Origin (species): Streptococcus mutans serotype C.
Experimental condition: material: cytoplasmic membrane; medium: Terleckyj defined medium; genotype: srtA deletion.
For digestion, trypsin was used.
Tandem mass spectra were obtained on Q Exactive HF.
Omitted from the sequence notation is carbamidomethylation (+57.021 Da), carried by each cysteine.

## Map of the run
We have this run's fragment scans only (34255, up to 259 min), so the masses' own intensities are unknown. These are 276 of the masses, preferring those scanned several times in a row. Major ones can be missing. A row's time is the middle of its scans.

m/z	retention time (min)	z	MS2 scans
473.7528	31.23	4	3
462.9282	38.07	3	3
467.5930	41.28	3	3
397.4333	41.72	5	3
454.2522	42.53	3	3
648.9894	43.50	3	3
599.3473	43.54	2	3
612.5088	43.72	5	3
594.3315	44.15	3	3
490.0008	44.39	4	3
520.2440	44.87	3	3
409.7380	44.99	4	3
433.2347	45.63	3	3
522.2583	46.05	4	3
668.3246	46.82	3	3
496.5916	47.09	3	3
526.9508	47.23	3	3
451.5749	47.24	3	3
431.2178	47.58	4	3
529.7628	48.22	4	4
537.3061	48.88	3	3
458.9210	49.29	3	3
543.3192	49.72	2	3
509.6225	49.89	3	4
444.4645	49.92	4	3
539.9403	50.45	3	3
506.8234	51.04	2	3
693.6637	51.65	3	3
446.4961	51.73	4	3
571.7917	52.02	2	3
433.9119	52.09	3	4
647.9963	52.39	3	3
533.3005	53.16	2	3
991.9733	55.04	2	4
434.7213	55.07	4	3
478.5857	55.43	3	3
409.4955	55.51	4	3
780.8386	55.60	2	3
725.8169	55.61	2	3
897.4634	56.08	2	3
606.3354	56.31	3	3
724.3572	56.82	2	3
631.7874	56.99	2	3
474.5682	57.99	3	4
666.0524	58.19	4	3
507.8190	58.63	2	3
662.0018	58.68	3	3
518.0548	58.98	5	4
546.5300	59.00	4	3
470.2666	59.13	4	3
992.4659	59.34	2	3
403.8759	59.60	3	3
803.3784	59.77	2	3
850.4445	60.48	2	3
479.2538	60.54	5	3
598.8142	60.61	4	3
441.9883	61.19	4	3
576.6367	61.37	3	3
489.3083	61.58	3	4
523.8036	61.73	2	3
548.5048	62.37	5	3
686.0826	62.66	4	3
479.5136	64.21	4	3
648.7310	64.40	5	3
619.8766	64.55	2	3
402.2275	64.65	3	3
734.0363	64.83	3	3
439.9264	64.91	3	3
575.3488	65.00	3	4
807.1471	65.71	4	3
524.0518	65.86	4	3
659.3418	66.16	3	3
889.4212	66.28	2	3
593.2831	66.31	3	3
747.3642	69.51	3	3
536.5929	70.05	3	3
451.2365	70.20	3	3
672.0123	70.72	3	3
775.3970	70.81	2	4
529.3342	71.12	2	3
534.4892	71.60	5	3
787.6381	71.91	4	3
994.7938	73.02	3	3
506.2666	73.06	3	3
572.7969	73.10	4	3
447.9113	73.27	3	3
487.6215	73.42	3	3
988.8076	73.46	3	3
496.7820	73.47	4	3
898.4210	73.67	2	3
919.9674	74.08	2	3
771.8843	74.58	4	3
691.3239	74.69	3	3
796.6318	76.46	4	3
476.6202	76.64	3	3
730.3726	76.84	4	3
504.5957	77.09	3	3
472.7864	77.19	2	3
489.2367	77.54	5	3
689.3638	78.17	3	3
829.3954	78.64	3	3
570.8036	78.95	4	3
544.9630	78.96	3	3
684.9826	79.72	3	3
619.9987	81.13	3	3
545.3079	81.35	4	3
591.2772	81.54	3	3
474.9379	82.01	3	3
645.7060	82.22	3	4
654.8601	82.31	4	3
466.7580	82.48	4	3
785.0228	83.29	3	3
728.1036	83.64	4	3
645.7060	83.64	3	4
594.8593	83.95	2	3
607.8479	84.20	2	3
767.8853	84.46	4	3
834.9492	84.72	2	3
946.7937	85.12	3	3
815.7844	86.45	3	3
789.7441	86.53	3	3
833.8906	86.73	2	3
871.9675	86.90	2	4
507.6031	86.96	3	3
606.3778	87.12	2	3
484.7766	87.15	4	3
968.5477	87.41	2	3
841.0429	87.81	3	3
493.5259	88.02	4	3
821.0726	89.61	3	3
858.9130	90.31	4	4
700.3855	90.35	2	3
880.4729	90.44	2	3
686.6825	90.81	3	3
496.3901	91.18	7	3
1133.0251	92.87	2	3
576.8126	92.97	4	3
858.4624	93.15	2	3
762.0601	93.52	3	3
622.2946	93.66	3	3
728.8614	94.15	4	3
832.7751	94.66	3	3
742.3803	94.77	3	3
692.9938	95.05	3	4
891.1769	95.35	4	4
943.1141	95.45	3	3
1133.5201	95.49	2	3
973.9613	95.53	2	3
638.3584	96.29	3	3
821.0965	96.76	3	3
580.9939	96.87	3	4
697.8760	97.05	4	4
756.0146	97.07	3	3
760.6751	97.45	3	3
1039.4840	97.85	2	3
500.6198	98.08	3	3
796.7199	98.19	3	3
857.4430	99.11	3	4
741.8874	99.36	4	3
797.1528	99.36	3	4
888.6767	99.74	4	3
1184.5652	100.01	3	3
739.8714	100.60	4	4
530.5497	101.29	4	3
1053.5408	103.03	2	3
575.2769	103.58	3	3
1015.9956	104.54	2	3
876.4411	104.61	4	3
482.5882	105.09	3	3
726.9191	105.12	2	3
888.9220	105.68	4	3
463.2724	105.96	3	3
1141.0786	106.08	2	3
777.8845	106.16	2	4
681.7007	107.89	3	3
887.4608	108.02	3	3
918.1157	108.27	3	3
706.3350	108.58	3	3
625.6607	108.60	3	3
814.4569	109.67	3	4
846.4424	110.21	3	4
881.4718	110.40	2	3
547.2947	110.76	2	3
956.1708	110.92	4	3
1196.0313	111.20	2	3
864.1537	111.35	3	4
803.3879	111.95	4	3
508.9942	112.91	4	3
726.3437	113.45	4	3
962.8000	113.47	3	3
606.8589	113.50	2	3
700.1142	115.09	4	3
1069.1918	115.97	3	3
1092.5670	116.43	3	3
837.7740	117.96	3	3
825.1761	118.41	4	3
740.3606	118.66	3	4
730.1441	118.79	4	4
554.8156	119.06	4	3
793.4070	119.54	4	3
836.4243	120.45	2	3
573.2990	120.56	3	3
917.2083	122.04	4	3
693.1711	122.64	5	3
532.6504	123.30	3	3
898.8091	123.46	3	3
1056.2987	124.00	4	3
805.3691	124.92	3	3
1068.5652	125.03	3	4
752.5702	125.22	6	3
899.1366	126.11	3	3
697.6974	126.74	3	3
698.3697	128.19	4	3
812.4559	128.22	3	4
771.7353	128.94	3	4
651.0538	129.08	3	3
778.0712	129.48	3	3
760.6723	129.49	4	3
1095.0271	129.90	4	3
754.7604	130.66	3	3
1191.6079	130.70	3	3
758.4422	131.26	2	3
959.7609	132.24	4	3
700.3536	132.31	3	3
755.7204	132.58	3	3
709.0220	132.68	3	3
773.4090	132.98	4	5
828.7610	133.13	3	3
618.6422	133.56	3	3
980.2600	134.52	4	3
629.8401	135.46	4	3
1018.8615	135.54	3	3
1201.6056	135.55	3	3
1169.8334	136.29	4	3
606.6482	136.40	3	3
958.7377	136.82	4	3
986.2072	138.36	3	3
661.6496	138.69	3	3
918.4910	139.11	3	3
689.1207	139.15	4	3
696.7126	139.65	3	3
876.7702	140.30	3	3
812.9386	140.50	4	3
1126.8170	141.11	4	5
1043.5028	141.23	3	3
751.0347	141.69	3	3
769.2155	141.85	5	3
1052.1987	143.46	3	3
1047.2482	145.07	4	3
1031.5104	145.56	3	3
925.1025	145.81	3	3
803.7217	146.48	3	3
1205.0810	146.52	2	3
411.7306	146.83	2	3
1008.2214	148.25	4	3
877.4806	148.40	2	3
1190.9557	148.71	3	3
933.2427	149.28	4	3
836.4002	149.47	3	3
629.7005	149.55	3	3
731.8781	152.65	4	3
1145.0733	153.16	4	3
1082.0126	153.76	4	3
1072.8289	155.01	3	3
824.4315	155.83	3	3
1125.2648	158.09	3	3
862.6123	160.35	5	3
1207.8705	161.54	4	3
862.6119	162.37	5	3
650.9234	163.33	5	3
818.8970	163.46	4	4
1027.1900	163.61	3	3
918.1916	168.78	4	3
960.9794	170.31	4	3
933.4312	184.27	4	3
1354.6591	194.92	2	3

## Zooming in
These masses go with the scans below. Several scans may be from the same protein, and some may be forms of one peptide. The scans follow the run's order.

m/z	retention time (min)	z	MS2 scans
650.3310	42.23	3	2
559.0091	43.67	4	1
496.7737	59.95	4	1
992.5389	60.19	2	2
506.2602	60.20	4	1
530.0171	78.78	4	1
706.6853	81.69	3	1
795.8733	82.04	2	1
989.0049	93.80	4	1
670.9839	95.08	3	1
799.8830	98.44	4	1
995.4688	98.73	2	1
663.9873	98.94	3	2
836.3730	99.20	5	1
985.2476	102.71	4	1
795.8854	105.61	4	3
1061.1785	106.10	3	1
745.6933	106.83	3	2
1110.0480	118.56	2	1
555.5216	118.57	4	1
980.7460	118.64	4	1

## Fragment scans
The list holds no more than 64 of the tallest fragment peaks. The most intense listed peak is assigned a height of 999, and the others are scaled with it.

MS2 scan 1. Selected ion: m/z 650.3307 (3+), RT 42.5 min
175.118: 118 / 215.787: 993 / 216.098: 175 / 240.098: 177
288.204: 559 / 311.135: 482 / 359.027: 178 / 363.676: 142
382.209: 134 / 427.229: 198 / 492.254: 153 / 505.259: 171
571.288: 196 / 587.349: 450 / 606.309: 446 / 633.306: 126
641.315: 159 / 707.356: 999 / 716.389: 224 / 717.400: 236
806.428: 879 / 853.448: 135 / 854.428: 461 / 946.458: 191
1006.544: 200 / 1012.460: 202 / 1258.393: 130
Peak annotations: 505.259 is y5 | 606.309 is y6 +T | 707.356 is y7 +T | 806.428 is y8 +V | 1006.544 is y10 +SL | 427.229 is b4 | 240.098 is b2-NH3 | 311.135 is b3-NH3 | 1012.460 is b10-H2O | 216.098 is int. SQ
Suggested sequence: QQAVTESQASLVTTSEAAK
Conf.: 0.90
Protein: Glucosyltransferase-SI (gtfC, P13470)

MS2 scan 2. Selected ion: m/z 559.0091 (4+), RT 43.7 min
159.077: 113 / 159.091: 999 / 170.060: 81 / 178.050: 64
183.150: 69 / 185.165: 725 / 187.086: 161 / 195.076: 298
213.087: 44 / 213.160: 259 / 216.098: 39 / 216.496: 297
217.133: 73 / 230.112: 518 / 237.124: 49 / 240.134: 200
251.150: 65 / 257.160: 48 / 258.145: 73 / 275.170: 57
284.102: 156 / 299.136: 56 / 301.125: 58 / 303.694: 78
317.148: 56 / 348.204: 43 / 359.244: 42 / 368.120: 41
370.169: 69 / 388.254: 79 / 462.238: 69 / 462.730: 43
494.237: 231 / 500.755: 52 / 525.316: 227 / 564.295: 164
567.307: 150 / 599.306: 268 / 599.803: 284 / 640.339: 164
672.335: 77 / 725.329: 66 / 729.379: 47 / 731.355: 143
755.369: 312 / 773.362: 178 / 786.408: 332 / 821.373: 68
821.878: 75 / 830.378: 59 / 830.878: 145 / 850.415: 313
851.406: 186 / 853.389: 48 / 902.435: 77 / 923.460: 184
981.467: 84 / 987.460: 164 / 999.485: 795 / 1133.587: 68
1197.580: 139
Peak annotations: 275.170 is y2 +QK | 388.254 is y3 +L | 525.316 is y4 +H | 640.339 is y5 +D | 755.369 is y6 +D | 902.435 is y7 +F | 999.485 is y8 +P | 564.295 is y9++ +K | 672.335 is y11++ +SE | 773.362 is y13++ +SD | 830.378 is y14++ +N | 230.112 is b2 +TQ | 317.148 is b3 +S | 257.160 is y2-H2O | 258.145 is y2-NH3 | 981.467 is y8-H2O | 821.373 is y14-H2O++ | 821.878 is y14-NH3++ | 213.087 is b2-NH3 | 299.136 is b3-H2O | 370.169 is b4-H2O | 159.077 is int. SA | 216.098 is int. QS | 251.150 is int. HL | 368.120 is int. DDH | 494.237 is int. DHLQ | 725.329 is int. PFDDHL | 159.091 is Imm-W
Suggested sequence: TQSAWNSDSEKPFDDHLQK
Conf.: 0.99
Protein: Glucosyltransferase-SI (gtfC, P13470)

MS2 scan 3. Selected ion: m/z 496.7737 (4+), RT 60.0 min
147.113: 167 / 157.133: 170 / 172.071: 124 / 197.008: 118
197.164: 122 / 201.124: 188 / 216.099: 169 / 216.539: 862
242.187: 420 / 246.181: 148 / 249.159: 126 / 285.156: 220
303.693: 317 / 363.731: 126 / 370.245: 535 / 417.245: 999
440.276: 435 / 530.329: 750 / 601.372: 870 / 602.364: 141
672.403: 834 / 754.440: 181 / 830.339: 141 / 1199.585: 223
Peak annotations: 147.113 is y1 +K | 246.181 is y2 +V | 417.245 is y4 +GN | 530.329 is y5 +L | 601.372 is y6 +A | 672.403 is y7 +A | 242.187 is b2 +LK | 370.245 is b3 +Q | 754.440 is b7 | 1199.585 is b11 | 172.071 is int. GN | 201.124 is int. SL | 216.099 is int. SQ | 285.156 is int. LGN
Suggested sequence: LKQPSSLSQDDIAALGNVK
Conf.: 0.99
Protein: Glucosyltransferase-SI (gtfC, P13470)

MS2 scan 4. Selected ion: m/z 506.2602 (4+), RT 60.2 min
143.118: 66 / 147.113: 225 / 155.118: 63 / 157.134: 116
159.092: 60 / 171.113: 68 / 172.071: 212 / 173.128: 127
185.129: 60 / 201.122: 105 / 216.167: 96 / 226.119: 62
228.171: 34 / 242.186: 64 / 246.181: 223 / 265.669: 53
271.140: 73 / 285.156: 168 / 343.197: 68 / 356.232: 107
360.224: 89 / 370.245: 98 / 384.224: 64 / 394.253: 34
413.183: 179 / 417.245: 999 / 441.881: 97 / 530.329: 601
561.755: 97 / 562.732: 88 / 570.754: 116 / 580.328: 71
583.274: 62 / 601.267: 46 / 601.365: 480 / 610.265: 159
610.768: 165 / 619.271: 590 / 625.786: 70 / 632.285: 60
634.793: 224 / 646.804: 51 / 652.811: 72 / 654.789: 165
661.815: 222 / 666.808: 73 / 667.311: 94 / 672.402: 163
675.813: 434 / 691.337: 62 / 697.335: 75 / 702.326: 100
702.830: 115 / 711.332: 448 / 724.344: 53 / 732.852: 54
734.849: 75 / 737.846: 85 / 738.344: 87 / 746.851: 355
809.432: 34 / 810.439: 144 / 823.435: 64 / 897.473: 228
Relative to scan 3, the neutral mass is about 37.95 Da heavier. Recurring here: scan 3's b2, b3, y1, y2, y4, y5, y6 and y7.
Peak annotations: 147.113 is y1 +K | 246.181 is y2 +V | 360.224 is y3 +N | 417.245 is y4 +G | 530.329 is y5 +L | 265.669 is y5++ | 601.365 is y6 +A | 672.402 is y7 +A | 634.793 is y12++ | 691.337 is y13++ +L | 734.849 is y14++ +S | 242.186 is b2 +LK | 370.245 is b3 +Q | 619.271 is b11++ | 675.813 is b12++ +I | 711.332 is b13++ +A | 746.851 is b14++ +A | 228.171 is y2-H2O | 343.197 is y3-NH3 | 625.786 is y12-H2O++ | 610.265 is b11-H2O++ | 666.808 is b12-H2O++ | 702.326 is b13-H2O++ | 737.846 is b14-H2O++ | 738.344 is b14-NH3++ | 143.118 is int. LG-CO | 157.134 is int. IA-CO | 171.113 is int. LG | 172.071 is int. GN | 173.128 is int. SL-CO | 185.129 is int. IA | 201.122 is int. SL | 226.119 is int. QP | 271.140 is int. GNV | 285.156 is int. LGN | 384.224 is int. LGNV | 610.768 is b11-H2O++ 13C | 667.311 is b12-H2O++ 13C | 702.830 is b13-H2O++ 13C
Suggested sequence: LKQPSSLSQDDIAALGNVK and a calcium ion in place of two protons (+37.947 Da), position not fixed by the fragments
Conf.: 0.90
Protein: Glucosyltransferase-SI (gtfC, P13470)

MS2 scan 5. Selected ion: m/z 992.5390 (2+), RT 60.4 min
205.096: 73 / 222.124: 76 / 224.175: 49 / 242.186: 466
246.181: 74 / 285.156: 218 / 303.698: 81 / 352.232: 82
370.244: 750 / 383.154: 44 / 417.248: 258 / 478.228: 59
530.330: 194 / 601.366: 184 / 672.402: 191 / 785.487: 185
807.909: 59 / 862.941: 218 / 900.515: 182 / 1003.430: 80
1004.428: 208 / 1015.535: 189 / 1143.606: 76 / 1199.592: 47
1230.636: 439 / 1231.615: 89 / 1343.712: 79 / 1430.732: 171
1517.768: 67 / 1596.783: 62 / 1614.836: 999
Same neutral mass as scan 3, at another charge and at about the same time. Shared peaks include that scan's b2, b3, b11, y2, y4, y5, y6 and y7.
Peak annotations: 246.181 is y2 +VK | 417.248 is y4 +GN | 530.330 is y5 +L | 601.366 is y6 +A | 672.402 is y7 +A | 785.487 is y8 +I | 900.515 is y9 +D | 1015.535 is y10 +D | 1143.606 is y11 +Q | 1230.636 is y12 +S | 1343.712 is y13 +L | 1430.732 is y14 +S | 1517.768 is y15 +S | 1614.836 is y16 +P | 807.909 is y16++ | 242.186 is b2 +LK | 370.244 is b3 +Q | 1199.592 is b11 | 862.941 is y17-H2O++ | 224.175 is b2-H2O | 352.232 is b3-H2O | 285.156 is int. LGN
Suggested sequence: LKQPSSLSQDDIAALGNVK
Conf.: 0.99
Protein: Glucosyltransferase-SI (gtfC, P13470)

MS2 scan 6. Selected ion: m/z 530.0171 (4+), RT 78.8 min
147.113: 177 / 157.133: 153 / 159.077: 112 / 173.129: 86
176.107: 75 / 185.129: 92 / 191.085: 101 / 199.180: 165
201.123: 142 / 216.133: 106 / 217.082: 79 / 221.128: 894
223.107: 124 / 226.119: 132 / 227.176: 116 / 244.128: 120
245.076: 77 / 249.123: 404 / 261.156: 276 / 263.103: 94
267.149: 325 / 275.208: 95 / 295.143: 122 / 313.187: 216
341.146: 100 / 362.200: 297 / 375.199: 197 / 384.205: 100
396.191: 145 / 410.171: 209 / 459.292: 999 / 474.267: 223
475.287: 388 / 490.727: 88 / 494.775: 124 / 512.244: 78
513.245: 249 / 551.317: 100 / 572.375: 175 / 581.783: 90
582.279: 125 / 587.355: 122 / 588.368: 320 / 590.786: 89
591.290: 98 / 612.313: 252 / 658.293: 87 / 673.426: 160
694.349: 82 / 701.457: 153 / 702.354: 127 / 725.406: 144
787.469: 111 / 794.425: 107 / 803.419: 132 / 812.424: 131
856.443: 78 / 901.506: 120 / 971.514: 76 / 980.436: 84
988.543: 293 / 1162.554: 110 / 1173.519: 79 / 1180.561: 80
Peak annotations: 147.113 is y1 +K | 275.208 is y2 +K | 459.292 is y4 +PS | 572.375 is y5 +L | 673.426 is y6 +T | 787.469 is y7 +N | 901.506 is y8 +N | 988.543 is y9 +S | 494.775 is y9++ | 551.317 is y10++ +L | 249.123 is b2 +TF | 396.191 is b3 +F | 658.293 is b5 +FD | 971.514 is y9-NH3 | 221.128 is a2 | 313.187 is int. PSK | 410.171 is int. FFD
Suggested sequence: TFFFDETGALSNNTLPSKK
Conf.: 0.99
Protein: Glucosyltransferase-SI (gtfC, P13470)
Probably mixed in: VFHEVLSMDDAATDLVNNK [z=4] - 261.156 is y2 | 375.199 is y3 | 384.205 is b3 | 474.267 is y4 | 513.245 is b4 | 587.355 is y5 | 612.313 is b5 | 1173.519 is b10

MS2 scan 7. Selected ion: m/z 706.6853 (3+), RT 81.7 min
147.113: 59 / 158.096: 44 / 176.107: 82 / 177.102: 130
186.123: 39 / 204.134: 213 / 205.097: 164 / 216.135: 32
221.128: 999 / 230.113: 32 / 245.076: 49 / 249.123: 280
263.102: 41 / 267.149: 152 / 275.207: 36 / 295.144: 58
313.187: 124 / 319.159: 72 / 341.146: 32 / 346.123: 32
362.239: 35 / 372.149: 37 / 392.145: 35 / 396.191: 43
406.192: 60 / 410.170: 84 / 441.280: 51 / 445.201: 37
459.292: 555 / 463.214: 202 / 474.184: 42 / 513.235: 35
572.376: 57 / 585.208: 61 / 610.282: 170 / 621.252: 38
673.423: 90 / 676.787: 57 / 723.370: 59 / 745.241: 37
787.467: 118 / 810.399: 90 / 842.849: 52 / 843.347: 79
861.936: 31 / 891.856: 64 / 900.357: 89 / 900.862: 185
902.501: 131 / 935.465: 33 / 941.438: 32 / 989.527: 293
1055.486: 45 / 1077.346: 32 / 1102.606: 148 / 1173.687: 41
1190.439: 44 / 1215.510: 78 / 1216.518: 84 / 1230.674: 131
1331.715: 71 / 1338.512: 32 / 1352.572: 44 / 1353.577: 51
Relative to scan 6, the neutral mass is about 0.99 Da heavier. Recurring here: that scan's b2, b3, y1, y2, y4, y5, y6 and y7. Moved by the same mass: scan 6's y8 to 902.501, y9 to 989.527.
Peak annotations: 147.113 is y1 +K | 275.207 is y2 +K | 362.239 is y3 +S | 459.292 is y4 +P | 572.376 is y5 +L | 673.423 is y6 +T | 787.467 is y7 +N | 902.501 is y8 +N[+0.9840] | 989.527 is y9 +S | 1102.606 is y10 +L | 1230.674 is y12 +GA | 1331.715 is y13 +T | 861.936 is y16++ +FDE | 935.465 is y17++ +F | 249.123 is b2 +TF | 396.191 is b3 +F | 441.280 is y4-H2O | 221.128 is a2 | 216.135 is int. SK | 230.113 is int. TGA | 245.076 is int. DE | 263.102 is int. FD | 267.149 is int. FF-CO | 295.144 is int. FF | 313.187 is int. PSK | 346.123 is int. DET | 392.145 is int. FDE | 410.170 is int. FFD
Suggested sequence: TFFFDETGALSN[+0.9840]NTLPSKK
Conf.: 0.95
Protein: Glucosyltransferase-SI (gtfC, P13470)

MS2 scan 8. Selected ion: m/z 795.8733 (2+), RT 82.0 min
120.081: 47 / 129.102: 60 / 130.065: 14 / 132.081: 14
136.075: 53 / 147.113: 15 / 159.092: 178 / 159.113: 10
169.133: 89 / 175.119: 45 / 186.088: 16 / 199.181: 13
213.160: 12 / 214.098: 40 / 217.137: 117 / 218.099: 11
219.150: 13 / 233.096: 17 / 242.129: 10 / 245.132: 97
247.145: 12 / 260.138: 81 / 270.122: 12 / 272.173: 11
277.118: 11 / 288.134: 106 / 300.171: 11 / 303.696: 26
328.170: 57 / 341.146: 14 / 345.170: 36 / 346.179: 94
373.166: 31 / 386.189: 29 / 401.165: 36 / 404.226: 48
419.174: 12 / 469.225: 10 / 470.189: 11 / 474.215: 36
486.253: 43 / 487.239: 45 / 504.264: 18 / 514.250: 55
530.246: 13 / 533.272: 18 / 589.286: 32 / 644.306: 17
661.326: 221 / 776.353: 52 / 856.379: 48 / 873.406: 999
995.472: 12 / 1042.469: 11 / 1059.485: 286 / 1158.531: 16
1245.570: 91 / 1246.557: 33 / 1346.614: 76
Peak annotations: 175.119 is y1 +R | 404.226 is y3 +TQ | 533.272 is y4 +E | 661.326 is y5 +Q | 776.353 is y6 +D | 873.406 is y7 +P | 1059.485 is y8 +W | 530.246 is y8++ | 1245.570 is y9 +W | 1346.614 is y10 +T | 245.132 is b2 +LM | 346.179 is b3 +T | 644.306 is y5-NH3 | 856.379 is y7-NH3 | 328.170 is b3-H2O | 514.250 is b4-H2O | 217.137 is a2 | 233.096 is int. MT | 260.138 is int. TW-CO | 270.122 is int. TW-H2O | 288.134 is int. TW | 341.146 is int. PDQ | 345.170 is int. WW-CO | 373.166 is int. WW | 401.165 is int. MTW-H2O | 419.174 is int. MTW | 470.189 is int. PDQE | 474.215 is int. TWW | 159.092 is Imm-W
Suggested sequence: LMTWWPDQETQR
Conf.: 0.99
Protein: Glucosyltransferase-SI (gtfC, P13470)

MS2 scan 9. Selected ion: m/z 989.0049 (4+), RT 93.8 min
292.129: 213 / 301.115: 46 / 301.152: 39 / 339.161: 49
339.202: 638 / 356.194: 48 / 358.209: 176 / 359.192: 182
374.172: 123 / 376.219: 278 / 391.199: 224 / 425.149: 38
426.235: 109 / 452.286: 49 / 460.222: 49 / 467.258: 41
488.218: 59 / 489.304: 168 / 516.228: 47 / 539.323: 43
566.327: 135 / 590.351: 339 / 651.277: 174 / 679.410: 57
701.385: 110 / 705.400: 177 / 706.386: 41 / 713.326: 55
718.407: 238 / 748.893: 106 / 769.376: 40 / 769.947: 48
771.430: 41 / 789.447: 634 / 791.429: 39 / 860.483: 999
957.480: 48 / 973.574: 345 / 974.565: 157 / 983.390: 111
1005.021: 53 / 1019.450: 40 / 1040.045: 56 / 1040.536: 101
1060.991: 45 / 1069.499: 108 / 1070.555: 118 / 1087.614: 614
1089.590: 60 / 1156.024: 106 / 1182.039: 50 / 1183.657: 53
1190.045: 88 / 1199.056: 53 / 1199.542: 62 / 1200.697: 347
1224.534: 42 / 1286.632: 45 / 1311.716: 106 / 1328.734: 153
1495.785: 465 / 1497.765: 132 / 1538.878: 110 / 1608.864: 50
Peak annotations: 376.219 is y3 +QTK | 489.304 is y4 +I | 590.351 is y5 +T | 718.407 is y6 +Q | 789.447 is y7 +A | 860.483 is y8 +A | 973.574 is y9 +L | 1087.614 is y10 +N | 1200.697 is y11 +L | 1538.878 is y14 +PLQ | 769.947 is y14++ | 292.129 is b2 +QY | 391.199 is b3 +V | 358.209 is y3-H2O | 359.192 is y3-NH3 | 701.385 is y6-NH3 | 771.430 is y7-H2O | 1183.657 is y11-NH3 | 1311.716 is y12-NH3 | 374.172 is b3-NH3 | 488.218 is b4-NH3 | 651.277 is b5-NH3 | 983.390 is b8-NH3 | 1224.534 is b10-NH3 | 1019.450 is b17-NH3++ | 1069.499 is b18-H2O++ | 1156.024 is b20-NH3++ | 1199.056 is b21-H2O++ | 1199.542 is b21-NH3++ | 301.152 is int. AQT | 339.202 is int. PLQ | 356.194 is int. QLN | 425.149 is int. NYM[+15.9949] | 426.235 is int. SPLQ | 452.286 is int. PLQL | 566.327 is int. PLQLN | 679.410 is int. PLQLNL
Suggested sequence: QYVNYM[+15.9949]NAQLGIHQTYNTATSPLQLNLAAQTIQTK
Conf.: 0.90
Protein: Glucosyltransferase-SI (gtfC, P13470)

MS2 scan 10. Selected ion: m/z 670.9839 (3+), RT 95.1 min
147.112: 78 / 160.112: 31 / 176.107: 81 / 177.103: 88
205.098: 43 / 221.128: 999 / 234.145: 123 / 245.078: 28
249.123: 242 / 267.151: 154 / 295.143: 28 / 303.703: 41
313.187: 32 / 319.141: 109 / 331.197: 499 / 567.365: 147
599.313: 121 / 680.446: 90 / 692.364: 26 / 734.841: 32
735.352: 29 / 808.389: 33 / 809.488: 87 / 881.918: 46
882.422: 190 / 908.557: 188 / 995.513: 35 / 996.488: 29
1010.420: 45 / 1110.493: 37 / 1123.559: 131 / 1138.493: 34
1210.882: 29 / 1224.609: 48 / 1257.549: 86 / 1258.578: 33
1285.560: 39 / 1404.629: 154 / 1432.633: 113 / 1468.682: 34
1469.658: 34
Peak annotations: none made
Suggested sequence: no confident match

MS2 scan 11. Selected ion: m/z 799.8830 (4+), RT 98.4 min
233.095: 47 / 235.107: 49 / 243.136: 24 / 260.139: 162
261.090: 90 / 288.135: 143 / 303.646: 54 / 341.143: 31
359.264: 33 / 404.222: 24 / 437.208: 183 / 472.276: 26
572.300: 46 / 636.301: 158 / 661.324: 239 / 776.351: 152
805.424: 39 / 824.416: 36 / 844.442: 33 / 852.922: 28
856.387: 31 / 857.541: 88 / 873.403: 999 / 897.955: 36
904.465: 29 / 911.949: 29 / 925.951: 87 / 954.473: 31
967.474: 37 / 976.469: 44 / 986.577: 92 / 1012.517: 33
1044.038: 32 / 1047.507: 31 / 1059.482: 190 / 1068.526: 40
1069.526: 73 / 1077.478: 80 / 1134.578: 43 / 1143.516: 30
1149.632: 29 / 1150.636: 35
Compared with scan 8, the neutral mass is about 1605.77 Da heavier. Shared peaks include that scan's y3, y5, y6, y7 and y8.
Peak annotations: 404.222 is y3 +TQR | 661.324 is y5 +QE | 776.351 is y6 +D | 873.403 is y7 +P | 437.208 is y7++ | 1059.482 is y8 +W | 288.135 is b2 +TW | 1077.478 is b9 | 925.951 is b15++ | 976.469 is b16++ +T | 1069.526 is b17++ +W | 856.387 is y7-NH3 | 967.474 is b16-H2O++ | 260.139 is a2 | 341.143 is int. PDQ
Suggested sequence: TWTQSTEKDFRPLLM[+15.9949]TWWPDQETQR
Conf.: 0.90
Protein: Glucosyltransferase-SI (gtfC, P13470)

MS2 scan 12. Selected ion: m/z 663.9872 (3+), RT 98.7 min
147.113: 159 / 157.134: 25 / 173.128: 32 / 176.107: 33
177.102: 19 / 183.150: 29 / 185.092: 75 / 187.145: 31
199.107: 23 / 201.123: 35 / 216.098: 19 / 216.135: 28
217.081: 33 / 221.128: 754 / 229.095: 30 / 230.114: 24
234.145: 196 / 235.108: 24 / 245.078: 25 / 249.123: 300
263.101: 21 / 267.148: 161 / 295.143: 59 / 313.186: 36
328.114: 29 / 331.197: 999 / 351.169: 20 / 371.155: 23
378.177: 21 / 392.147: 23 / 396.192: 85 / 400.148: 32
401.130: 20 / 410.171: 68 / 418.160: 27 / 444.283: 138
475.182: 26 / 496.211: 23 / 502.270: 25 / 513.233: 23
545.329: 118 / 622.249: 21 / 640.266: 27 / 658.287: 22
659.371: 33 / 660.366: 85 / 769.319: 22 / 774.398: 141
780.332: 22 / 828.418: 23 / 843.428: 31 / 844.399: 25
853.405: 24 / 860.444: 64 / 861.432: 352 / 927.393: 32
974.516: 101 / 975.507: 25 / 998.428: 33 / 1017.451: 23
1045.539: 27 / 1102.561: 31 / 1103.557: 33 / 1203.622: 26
Compared with scan 7, the neutral mass is about 128.09 Da lighter. Shared peaks include scan 7's b2, b3 and y1. Moved by the same mass: that scan's y3 to 234.145 (y2 here), y4 to 331.197 (y3 here), y5 to 444.283 (y4 here), y6 to 545.329 (y5 here), y7 to 659.371 (y6 here).
Peak annotations: 147.113 is y1 +K | 234.145 is y2 +S | 331.197 is y3 +P | 444.283 is y4 +L | 545.329 is y5 +T | 659.371 is y6 +N | 774.398 is y7 +N[+0.9840] | 861.432 is y8 +S | 974.516 is y9 +L | 1203.622 is y12 +TGA | 249.123 is b2 +TF | 396.192 is b3 +F | 658.287 is b5 +FD | 216.135 is y2-H2O | 313.186 is y3-H2O | 843.428 is y8-H2O | 844.399 is y8-NH3 | 378.177 is b3-H2O | 769.319 is b6-H2O | 927.393 is b8-H2O | 998.428 is b9-H2O | 221.128 is a2 | 173.128 is int. LS-CO | 185.092 is int. PS | 201.123 is int. LS | 216.098 is int. NT | 217.081 is int. DE-CO | 230.114 is int. TGA | 235.108 is int. FD-CO | 245.078 is int. DE | 263.101 is int. FD | 267.148 is int. FF-CO | 295.143 is int. FF | 392.147 is int. FDE | 410.171 is int. FFD
Suggested sequence: TFFFDETGALSN[+0.9840]NTLPSK
Conf.: 0.55
Other possibilities: TFFFDETGALSNN[+0.9840]TLPSK (0.45)
The site of the modification is ambiguous.
Protein: Glucosyltransferase-SI (gtfC, P13470)

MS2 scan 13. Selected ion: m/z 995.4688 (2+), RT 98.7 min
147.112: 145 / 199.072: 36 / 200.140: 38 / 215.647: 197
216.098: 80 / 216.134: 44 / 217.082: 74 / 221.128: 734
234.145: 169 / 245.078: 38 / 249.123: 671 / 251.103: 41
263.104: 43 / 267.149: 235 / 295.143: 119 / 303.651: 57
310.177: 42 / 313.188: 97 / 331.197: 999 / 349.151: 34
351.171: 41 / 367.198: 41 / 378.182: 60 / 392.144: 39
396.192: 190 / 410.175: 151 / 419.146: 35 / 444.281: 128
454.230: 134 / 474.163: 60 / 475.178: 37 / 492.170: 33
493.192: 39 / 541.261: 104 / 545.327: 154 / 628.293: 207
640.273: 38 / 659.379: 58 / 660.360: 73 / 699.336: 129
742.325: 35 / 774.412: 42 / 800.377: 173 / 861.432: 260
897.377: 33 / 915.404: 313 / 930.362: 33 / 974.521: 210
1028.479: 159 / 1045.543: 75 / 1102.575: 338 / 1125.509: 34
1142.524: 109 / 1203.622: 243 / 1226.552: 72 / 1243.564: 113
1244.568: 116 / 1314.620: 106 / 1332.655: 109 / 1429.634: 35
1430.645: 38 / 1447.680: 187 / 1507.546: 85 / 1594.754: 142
Relative to scan 7, this peptide measures about 128.11 Da lighter. Recurring here: that scan's b2, b3 and y1. Shifted by that mass: scan 7's y9 to 861.432 (y8 here), y12 to 1102.575 (y11 here), y13 to 1203.622 (y12 here).
Peak annotations: 147.112 is y1 +K | 234.145 is y2 +S | 331.197 is y3 +P | 444.281 is y4 +L | 545.327 is y5 +T | 660.360 is y6 +N[+0.9840] | 861.432 is y8 +SN | 974.521 is y9 +L | 1045.543 is y10 +A | 1102.575 is y11 +G | 1203.622 is y12 +T | 1332.655 is y13 +E | 1447.680 is y14 +D | 1594.754 is y15 +F | 249.123 is b2 +TF | 396.192 is b3 +F | 216.134 is y2-H2O | 313.188 is y3-H2O | 1430.645 is y14-NH3 | 378.182 is b3-H2O | 640.273 is b5-H2O | 221.128 is a2 | 199.072 is int. N[+0.9840]T-H2O | 217.082 is int. N[+0.9840]T | 245.078 is int. DE | 263.104 is int. FD | 267.149 is int. FF-CO | 295.143 is int. FF | 392.144 is int. FDE | 493.192 is int. FDET
Suggested sequence: TFFFDETGALSNN[+0.9840]TLPSK
Conf.: 0.70
Other possibilities: TFFFDETGALSN[+0.9840]NTLPSK (0.30)
The site of the modification is ambiguous.
Protein: Glucosyltransferase-SI (gtfC, P13470)

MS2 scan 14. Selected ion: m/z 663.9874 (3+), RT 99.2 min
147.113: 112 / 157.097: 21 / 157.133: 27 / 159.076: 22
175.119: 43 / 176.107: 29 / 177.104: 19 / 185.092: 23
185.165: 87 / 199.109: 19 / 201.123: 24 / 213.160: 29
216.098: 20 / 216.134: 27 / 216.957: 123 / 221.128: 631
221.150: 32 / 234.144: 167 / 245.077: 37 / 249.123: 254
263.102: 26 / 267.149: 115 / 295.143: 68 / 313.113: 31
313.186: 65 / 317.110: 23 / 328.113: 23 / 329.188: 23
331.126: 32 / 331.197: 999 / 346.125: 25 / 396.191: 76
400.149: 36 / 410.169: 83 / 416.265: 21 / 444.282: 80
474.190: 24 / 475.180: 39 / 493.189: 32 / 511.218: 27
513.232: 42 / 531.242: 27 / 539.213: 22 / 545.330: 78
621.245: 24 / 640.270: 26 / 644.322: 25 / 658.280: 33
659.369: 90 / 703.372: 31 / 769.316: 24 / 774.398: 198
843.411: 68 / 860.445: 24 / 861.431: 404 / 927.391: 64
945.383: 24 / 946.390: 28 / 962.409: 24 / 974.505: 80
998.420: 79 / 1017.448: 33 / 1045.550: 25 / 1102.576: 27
Compared with scan 7, the neutral mass is about 128.09 Da lighter. Recurring here: that scan's b2, b3 and y1. Moved by the same mass: that scan's y3 to 234.144 (y2 here), y4 to 331.197 (y3 here), y5 to 444.282 (y4 here), y6 to 545.330 (y5 here), y7 to 659.369 (y6 here).
Peak annotations: 147.113 is y1 +K | 234.144 is y2 +S | 331.197 is y3 +P | 444.282 is y4 +L | 545.330 is y5 +T | 659.369 is y6 +N | 774.398 is y7 +N[+0.9840] | 861.431 is y8 +S | 974.505 is y9 +L | 1045.550 is y10 +A | 1102.576 is y11 +G | 249.123 is b2 +TF | 396.191 is b3 +F | 658.280 is b5 +FD | 945.383 is b8 +ETG | 216.134 is y2-H2O | 313.186 is y3-H2O | 157.097 is y3-H2O++ | 843.411 is y8-H2O | 640.270 is b5-H2O | 769.316 is b6-H2O | 927.391 is b8-H2O | 998.420 is b9-H2O | 221.128 is a2 | 159.076 is int. TG | 185.092 is int. PS | 201.123 is int. LS | 216.098 is int. NT | 245.077 is int. DE | 263.102 is int. FD | 267.149 is int. FF-CO | 295.143 is int. FF | 313.113 is int. N[+0.9840]NT-H2O | 317.110 is int. SN[+0.9840]N | 328.113 is int. DET-H2O | 331.126 is int. N[+0.9840]NT | 346.125 is int. DET | 410.169 is int. FFD | 493.189 is int. FDET | 539.213 is int. FFDE | 946.390 is b8 13C
Suggested sequence: TFFFDETGALSN[+0.9840]NTLPSK
Conf.: 0.95
Protein: Glucosyltransferase-SI (gtfC, P13470)

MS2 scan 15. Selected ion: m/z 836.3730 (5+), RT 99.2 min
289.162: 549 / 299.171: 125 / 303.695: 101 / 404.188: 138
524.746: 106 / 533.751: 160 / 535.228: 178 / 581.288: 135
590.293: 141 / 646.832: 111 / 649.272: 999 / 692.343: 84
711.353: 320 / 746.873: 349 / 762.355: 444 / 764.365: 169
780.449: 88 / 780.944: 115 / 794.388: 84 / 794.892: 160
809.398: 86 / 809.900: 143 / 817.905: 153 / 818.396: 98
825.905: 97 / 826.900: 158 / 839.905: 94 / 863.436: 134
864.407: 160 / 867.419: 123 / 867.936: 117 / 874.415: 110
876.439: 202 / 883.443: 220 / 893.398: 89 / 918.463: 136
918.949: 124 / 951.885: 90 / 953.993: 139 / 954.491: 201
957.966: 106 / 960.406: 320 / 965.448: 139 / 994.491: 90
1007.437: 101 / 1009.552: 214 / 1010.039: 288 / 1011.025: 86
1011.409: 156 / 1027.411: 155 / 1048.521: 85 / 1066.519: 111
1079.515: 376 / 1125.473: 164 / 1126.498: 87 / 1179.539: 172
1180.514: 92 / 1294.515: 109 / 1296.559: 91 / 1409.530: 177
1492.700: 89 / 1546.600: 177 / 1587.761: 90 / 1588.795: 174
Peak annotations: 289.162 is y2 +NR | 404.188 is y3 +D | 535.228 is y4 +M | 649.272 is y5 +N | 762.355 is y6 +I | 893.398 is y7 +M | 1007.437 is y8 +N | 1294.515 is y11 +DGD | 1409.530 is y12 +D | 1546.600 is y13 +H | 960.406 is y16++ +PYL | 1125.473 is y19++ +NDT | 533.751 is b10++ | 590.293 is b11++ +I | 646.832 is b12++ +L | 711.353 is b13++ +E | 746.873 is b14++ +A | 839.905 is b15++ +W | 951.885 is y16-NH3++ | 524.746 is b10-H2O++ | 581.288 is b11-H2O++ | 874.415 is b16-H2O++
Suggested sequence: NDKAANDHLSILEAWSYNDTPYLHDDGDNMINMDNR
Conf.: 0.99
Protein: Glucosyltransferase-SI (gtfC, P13470)

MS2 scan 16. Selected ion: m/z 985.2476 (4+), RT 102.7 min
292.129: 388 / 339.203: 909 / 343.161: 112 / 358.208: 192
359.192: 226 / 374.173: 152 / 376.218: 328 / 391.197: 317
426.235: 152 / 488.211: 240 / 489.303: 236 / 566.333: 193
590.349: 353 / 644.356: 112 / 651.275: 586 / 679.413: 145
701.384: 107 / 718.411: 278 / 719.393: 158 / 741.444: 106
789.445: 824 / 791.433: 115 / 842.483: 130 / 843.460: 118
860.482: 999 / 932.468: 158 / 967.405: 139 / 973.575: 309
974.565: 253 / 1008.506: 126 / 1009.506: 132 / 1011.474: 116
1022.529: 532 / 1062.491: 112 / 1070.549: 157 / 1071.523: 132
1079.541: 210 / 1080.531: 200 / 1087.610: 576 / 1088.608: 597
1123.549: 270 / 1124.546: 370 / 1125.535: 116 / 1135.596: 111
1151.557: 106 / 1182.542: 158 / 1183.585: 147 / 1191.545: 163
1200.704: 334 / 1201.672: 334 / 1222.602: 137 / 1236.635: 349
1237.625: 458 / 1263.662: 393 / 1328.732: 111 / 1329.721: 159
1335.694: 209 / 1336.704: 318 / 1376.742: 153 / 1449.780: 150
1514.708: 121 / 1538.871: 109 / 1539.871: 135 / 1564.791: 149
Peak annotations: 376.218 is y3 +QTK | 489.303 is y4 +I | 590.349 is y5 +T | 718.411 is y6 +Q | 789.445 is y7 +A | 860.482 is y8 +A | 973.575 is y9 +L | 1087.610 is y10 +N | 1200.704 is y11 +L | 1539.871 is y14 +PLQ[+0.9840] | 292.129 is b2 +QY | 391.197 is b3 +V | 358.208 is y3-H2O | 359.192 is y3-NH3 | 701.384 is y6-NH3 | 843.460 is y8-NH3 | 374.173 is b3-NH3 | 488.211 is b4-NH3 | 651.275 is b5-NH3 | 967.405 is b8-NH3 | 1514.708 is b13-H2O | 1191.545 is b21-NH3++ | 1088.608 is y10 13C
Suggested sequence: QYVNYMNAQLGIHQTYNTATSPLQ[+0.9840]LNLAAQTIQTK
Conf.: 0.25
Other possibilities: QYVNYMNAQLGIHQTYNTATSPLQLN[+0.9840]LAAQTIQTK (0.20); QYVNYMNAQLGIHQTYN[+0.9840]TATSPLQLNLAAQTIQTK (0.10); QYVNYMN[+0.9840]AQLGIHQTYNTATSPLQLNLAAQTIQTK (0.05)
The site of the modification is ambiguous.
Protein: Glucosyltransferase-SI (gtfC, P13470), if the peptide is right

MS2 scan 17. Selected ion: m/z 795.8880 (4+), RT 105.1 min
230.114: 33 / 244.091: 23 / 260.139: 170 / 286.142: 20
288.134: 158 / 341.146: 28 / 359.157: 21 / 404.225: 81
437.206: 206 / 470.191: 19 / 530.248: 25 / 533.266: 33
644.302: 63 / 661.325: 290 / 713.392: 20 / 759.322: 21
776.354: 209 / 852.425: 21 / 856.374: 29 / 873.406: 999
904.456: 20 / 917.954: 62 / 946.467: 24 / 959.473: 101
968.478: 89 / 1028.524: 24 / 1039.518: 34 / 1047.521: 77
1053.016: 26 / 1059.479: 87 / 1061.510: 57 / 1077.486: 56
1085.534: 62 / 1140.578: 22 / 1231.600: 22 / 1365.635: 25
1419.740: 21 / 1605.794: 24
Relative to scan 11, the neutral mass is about 15.98 Da lighter. Shared peaks include that scan's b2, b9, y3, y5, y6, y7, y7++ and y8. Moved by the same mass, divided by the ion's charge: scan 11's b15++ to 917.954, b16++ to 968.478.
Peak annotations: 404.225 is y3 +TQR | 533.266 is y4 +E | 661.325 is y5 +Q | 776.354 is y6 +D | 873.406 is y7 +P | 437.206 is y7++ | 1059.479 is y8 +W | 530.248 is y8++ | 288.134 is b2 +TW | 1077.486 is b9 | 917.954 is b15++ | 968.478 is b16++ +T | 1061.510 is b17++ +W | 644.302 is y5-NH3 | 759.322 is y6-NH3 | 856.374 is y7-NH3 | 959.473 is b16-H2O++ | 1053.016 is b17-NH3++ | 260.139 is a2 | 230.114 is int. TQ | 244.091 is int. DQ | 341.146 is int. PDQ | 359.157 is int. QET | 470.191 is int. PDQE
Suggested sequence: TWTQSTEKDFRPLLMTWWPDQETQR
Conf.: 0.90
Protein: Glucosyltransferase-SI (gtfC, P13470)

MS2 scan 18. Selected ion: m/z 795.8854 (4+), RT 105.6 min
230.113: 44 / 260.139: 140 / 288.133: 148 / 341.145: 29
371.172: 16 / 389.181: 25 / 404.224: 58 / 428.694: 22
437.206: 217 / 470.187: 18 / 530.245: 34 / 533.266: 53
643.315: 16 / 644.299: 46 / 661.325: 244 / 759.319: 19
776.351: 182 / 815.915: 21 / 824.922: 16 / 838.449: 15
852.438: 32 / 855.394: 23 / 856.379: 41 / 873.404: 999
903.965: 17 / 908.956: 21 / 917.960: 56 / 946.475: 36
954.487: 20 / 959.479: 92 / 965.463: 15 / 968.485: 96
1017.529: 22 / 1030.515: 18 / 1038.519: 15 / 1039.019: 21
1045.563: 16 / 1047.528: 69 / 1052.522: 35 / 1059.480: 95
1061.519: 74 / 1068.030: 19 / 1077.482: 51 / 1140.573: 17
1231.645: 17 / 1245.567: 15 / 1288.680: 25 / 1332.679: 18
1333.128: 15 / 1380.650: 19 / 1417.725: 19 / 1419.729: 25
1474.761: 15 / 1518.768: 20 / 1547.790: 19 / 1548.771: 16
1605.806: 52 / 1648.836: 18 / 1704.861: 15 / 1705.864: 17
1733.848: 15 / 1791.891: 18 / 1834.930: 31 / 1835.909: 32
Same precursor as scan 17. Recurring here: scan 17's y3, y4, y5, y6, y7, y7++, y8 and y8++.
Peak annotations: 404.224 is y3 +TQR | 533.266 is y4 +E | 661.325 is y5 +Q | 776.351 is y6 +D | 873.404 is y7 +P | 437.206 is y7++ | 1059.480 is y8 +W | 530.245 is y8++ | 1245.567 is y9 +W | 1052.522 is y16++ | 288.133 is b2 +TW | 389.181 is b3 +T | 1077.482 is b9 | 1380.650 is b11 +FR | 852.438 is b14++ +PLL | 917.960 is b15++ +M | 968.485 is b16++ +T | 1061.519 is b17++ +W | 643.315 is y5-H2O | 644.299 is y5-NH3 | 759.319 is y6-NH3 | 855.394 is y7-H2O | 856.379 is y7-NH3 | 428.694 is y7-NH3++ | 371.172 is b3-H2O | 908.956 is b15-H2O++ | 959.479 is b16-H2O++ | 260.139 is a2 | 230.113 is int. TQ | 341.145 is int. PDQ | 470.187 is int. PDQE
Suggested sequence: TWTQSTEKDFRPLLMTWWPDQETQR
Conf.: 0.99
Protein: Glucosyltransferase-SI (gtfC, P13470)

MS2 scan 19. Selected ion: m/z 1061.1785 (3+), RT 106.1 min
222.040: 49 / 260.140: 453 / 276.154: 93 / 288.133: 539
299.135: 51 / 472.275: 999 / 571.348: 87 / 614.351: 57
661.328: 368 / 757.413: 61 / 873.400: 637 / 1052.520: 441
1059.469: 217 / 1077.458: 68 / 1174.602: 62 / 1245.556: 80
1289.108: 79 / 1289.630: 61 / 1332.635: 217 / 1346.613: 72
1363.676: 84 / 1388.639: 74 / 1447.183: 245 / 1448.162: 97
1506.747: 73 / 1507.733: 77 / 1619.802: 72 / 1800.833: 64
Peak annotations: 661.328 is y5 | 873.400 is y7 +PD | 1059.469 is y8 +W | 1245.556 is y9 +W | 1346.613 is y10 +T | 1800.833 is y14 | 1052.520 is y16++ +FR | 1289.108 is y20++ | 1332.635 is y21++ +S | 1447.183 is y23++ +TQ | 288.133 is b2 +TW | 1077.458 is b9 | 260.140 is a2
Suggested sequence: TWTQSTEKDFRPLLMTWWPDQETQR selected as M+1
Conf.: 0.90
Protein: Glucosyltransferase-SI (gtfC, P13470)

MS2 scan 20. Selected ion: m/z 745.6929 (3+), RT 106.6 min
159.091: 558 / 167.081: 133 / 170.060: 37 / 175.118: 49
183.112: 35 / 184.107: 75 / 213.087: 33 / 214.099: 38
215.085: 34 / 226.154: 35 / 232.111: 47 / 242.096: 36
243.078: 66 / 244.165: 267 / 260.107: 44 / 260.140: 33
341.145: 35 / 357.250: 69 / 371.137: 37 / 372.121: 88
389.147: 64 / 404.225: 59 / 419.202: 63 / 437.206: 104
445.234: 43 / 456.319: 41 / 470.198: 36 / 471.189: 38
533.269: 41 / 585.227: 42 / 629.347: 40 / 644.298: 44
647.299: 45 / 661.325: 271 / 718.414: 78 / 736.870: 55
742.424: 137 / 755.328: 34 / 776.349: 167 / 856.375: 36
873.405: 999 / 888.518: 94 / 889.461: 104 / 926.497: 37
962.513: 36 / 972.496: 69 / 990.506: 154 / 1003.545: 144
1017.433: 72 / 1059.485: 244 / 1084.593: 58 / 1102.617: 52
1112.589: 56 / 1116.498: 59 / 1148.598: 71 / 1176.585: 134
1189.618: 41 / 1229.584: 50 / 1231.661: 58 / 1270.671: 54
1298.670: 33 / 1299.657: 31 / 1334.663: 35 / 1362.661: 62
Relative to scan 11, this peptide measures about 961.45 Da lighter. The peaks in common include that scan's y3, y5, y6, y7, y7++ and y8. Shifted by that mass, divided by the ion's charge: scan 11's b15++ to 445.234 (b7++ here).
Peak annotations: 175.118 is y1 +R | 404.225 is y3 +TQ | 533.269 is y4 +E | 661.325 is y5 +Q | 776.349 is y6 +D | 873.405 is y7 +P | 437.206 is y7++ | 1059.485 is y8 +W | 419.202 is b3 +DFR | 629.347 is b5 +PL | 742.424 is b6 +L | 889.461 is b7 +M[+15.9949] | 445.234 is b7++ | 990.506 is b8 +T | 1176.585 is b9 +W | 1362.661 is b10 +W | 644.298 is y5-NH3 | 856.375 is y7-NH3 | 972.496 is b8-H2O | 1112.589 is b9-CH4SO | 1298.670 is b10-CH4SO | 962.513 is a8 | 1148.598 is a9 | 1334.663 is a10 | 213.087 is int. PD | 341.145 is int. PDQ | 159.091 is Imm-W
Suggested sequence: DFRPLLM[+15.9949]TWWPDQETQR
Conf.: 0.99
Protein: Glucosyltransferase-SI (gtfC, P13470)
Probably mixed in: QMEVDGIFDVLPK [z=2] - 244.165 is y2 | 260.107 is b2 | 357.250 is y3 | 389.147 is b3 | 456.319 is y4 | 718.414 is y6 | 888.518 is y8 | 1003.545 is y9 | 1102.617 is y10 | 1231.661 is y11

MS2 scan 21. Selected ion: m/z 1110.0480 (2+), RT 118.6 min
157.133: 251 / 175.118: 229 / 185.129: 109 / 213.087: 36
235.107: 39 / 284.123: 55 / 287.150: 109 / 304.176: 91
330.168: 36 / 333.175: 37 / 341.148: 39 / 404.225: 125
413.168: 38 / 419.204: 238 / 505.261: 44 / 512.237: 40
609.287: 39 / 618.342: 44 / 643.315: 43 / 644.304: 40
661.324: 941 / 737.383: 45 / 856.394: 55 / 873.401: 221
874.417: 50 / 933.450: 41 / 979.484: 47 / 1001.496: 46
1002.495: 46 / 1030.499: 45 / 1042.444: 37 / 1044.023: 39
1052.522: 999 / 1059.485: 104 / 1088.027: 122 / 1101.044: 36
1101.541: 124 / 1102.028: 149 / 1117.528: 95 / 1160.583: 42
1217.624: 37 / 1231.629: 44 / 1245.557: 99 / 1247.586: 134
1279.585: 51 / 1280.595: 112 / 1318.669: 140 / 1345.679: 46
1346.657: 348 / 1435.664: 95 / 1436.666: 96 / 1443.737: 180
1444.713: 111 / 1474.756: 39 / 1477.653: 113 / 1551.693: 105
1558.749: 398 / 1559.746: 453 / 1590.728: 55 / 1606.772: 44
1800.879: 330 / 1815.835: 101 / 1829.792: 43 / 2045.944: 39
Compared with scan 20, the neutral mass is about 15.98 Da lighter. Shared peaks include that scan's b3, y1, y3, y5, y7 and y8. Shifted by that mass: that scan's b10 to 1346.657.
Peak annotations: 175.118 is y1 +R | 404.225 is y3 +TQ | 661.324 is y5 +QE | 873.401 is y7 +PD | 1059.485 is y8 +W | 1245.557 is y9 +W | 1477.653 is y11 +MT | 1590.728 is y12 +L | 1800.879 is y14 +PL | 1052.522 is y16++ +FR | 419.204 is b3 +DFR | 1160.583 is b9 | 1346.657 is b10 +W | 1443.737 is b11 +P | 1558.749 is b12 +D | 1815.835 is b14 +QE | 643.315 is y5-H2O | 644.304 is y5-NH3 | 856.394 is y7-NH3 | 1042.444 is y8-NH3 | 1044.023 is y16-NH3++ | 235.107 is a2 | 1318.669 is a10 | 1101.044 is precursor-H2O++ | 1101.541 is precursor-NH3++ | 213.087 is int. PD | 304.176 is int. FR | 1559.746 is b12 13C
Suggested sequence: DFRPLLMTWWPDQETQR
Conf.: 0.90
Protein: Glucosyltransferase-SI (gtfC, P13470)

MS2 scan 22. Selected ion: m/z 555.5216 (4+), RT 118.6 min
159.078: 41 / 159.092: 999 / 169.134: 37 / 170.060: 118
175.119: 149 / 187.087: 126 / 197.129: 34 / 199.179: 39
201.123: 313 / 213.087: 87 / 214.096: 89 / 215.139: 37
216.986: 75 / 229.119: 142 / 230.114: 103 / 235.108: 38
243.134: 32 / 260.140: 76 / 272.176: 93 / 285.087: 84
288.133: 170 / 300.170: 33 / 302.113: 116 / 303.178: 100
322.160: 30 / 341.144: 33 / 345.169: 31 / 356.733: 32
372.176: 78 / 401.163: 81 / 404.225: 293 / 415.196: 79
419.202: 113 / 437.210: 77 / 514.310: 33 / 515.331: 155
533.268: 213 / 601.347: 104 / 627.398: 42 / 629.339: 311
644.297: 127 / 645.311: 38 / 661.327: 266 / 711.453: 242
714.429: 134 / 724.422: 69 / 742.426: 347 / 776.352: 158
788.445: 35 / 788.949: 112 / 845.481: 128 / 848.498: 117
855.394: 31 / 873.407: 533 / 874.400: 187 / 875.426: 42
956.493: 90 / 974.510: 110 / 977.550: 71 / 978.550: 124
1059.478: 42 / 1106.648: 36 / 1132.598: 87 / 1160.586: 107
The same neutral mass as scan 21, in a different charge state and at about the same time. Recurring here: scan 21's b3, b9, y1, y3, y5, y7 and y8.
Peak annotations: 175.119 is y1 +R | 303.178 is y2 +Q | 404.225 is y3 +T | 533.268 is y4 +E | 661.327 is y5 +Q | 776.352 is y6 +D | 873.407 is y7 +P | 437.210 is y7++ | 1059.478 is y8 +W | 419.202 is b3 +DFR | 629.339 is b5 +PL | 742.426 is b6 +L | 974.510 is b8 +MT | 1160.586 is b9 +W | 644.297 is y5-NH3 | 322.160 is y5-H2O++ | 855.394 is y7-H2O | 724.422 is b6-H2O | 956.493 is b8-H2O | 235.108 is a2 | 601.347 is a5 | 714.429 is a6 | 1132.598 is a9 | 213.087 is int. PD | 230.114 is int. TQ | 260.140 is int. TW-CO | 288.133 is int. TW | 341.144 is int. PDQ | 514.310 is int. FRPL | 159.092 is Imm-W
Suggested sequence: DFRPLLMTWWPDQETQR
Conf.: 0.99
Protein: Glucosyltransferase-SI (gtfC, P13470)
Probably mixed in: IWDILEEVIKEHPVLLNR [z=4] - 300.170 is b2 | 415.196 is b3 | 515.331 is y4 | 711.453 is y6 | 977.550 is y8

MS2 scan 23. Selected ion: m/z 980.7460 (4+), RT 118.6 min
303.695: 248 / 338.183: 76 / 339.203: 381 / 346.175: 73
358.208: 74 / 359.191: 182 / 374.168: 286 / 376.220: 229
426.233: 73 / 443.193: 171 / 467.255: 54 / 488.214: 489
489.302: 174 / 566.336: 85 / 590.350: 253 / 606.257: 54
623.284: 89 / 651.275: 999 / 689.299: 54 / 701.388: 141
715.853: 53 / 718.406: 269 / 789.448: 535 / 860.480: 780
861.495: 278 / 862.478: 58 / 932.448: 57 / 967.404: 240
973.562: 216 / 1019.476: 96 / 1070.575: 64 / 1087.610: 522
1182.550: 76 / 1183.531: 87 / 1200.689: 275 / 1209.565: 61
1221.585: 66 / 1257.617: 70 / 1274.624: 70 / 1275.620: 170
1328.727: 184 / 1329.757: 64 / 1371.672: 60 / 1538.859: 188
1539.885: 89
Relative to scan 9, the neutral mass is about 33.04 Da lighter. Recurring here: that scan's y4, y5, y6, y7, y8, y9, y10 and y11.
Peak annotations: 376.220 is y3 +QTK | 489.302 is y4 +I | 590.350 is y5 +T | 718.406 is y6 +Q | 789.448 is y7 +A | 860.480 is y8 +A | 973.562 is y9 +L | 1087.610 is y10 +N | 1200.689 is y11 +L | 374.168 is b3 +[-17.0265]-QYV | 488.214 is b4 +N | 651.275 is b5 +Y | 967.404 is b8 +MNA | 358.208 is y3-H2O | 359.191 is y3-NH3 | 701.388 is y6-NH3 | 1070.575 is y10-NH3 | 1182.550 is b21-H2O++ | 346.175 is a3 | 623.284 is a5 | 339.203 is int. PLQ | 426.233 is int. SPLQ
Suggested sequence: [-17.0265]-QYVNYMNAQLGIHQTYNTATSPLQLNLAAQTIQTK
Conf.: 0.90
Protein: Glucosyltransferase-SI (gtfC, P13470)

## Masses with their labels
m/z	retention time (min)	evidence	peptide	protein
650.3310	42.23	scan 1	QQAVTESQASLVTTSEAAK	gtfC
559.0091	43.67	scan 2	TQSAWNSDSEKPFDDHLQK	gtfC
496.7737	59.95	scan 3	LKQPSSLSQDDIAALGNVK	gtfC
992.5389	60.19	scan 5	LKQPSSLSQDDIAALGNVK	gtfC
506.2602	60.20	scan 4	LKQPSSLSQDDIAALGNVK with a calcium ion in place of two protons (+37.947 Da) (unlocalised)	gtfC
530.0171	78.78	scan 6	TFFFDETGALSNNTLPSKK	gtfC
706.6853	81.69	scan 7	TFFFDETGALSN[+0.9840]NTLPSKK	gtfC
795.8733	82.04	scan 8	LMTWWPDQETQR	gtfC
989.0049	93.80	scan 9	QYVNYM[+15.9949]NAQLGIHQTYNTATSPLQLNLAAQTIQTK	gtfC
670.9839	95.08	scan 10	not assigned	-
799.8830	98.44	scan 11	TWTQSTEKDFRPLLM[+15.9949]TWWPDQETQR	gtfC
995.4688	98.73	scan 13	TFFFDETGALSNN[+0.9840]TLPSK (site uncertain)	gtfC
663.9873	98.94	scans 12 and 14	TFFFDETGALSN[+0.9840]NTLPSK	gtfC
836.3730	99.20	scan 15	NDKAANDHLSILEAWSYNDTPYLHDDGDNMINMDNR	gtfC
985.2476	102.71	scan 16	QYVNYMNAQLGIHQTYNTATSPLQ[+0.9840]LNLAAQTIQTK (only a guess)	gtfC, if the peptide is right
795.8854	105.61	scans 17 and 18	TWTQSTEKDFRPLLMTWWPDQETQR	gtfC
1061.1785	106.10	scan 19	TWTQSTEKDFRPLLMTWWPDQETQR selected as M+1	gtfC
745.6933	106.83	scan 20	DFRPLLM[+15.9949]TWWPDQETQR	gtfC
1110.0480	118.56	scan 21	DFRPLLMTWWPDQETQR	gtfC
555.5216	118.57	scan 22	DFRPLLMTWWPDQETQR	gtfC
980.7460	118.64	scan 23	[-17.0265]-QYVNYMNAQLGIHQTYNTATSPLQLNLAAQTIQTK	gtfC

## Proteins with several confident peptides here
- Scans 1, 2, 3, 4, 5, 6, 7, 8, 9, 11, 12, 13, 14, 15, 17, 18, 19, 20, 21, 22 and 23: 10 peptides of Glucosyltransferase-SI (gtfC, P13470). These scans cover residues 45-63, 167-185, 215-233, 283-342, 366-384 and 503-538 of its 1455 residues. Scan 16 may belong here too.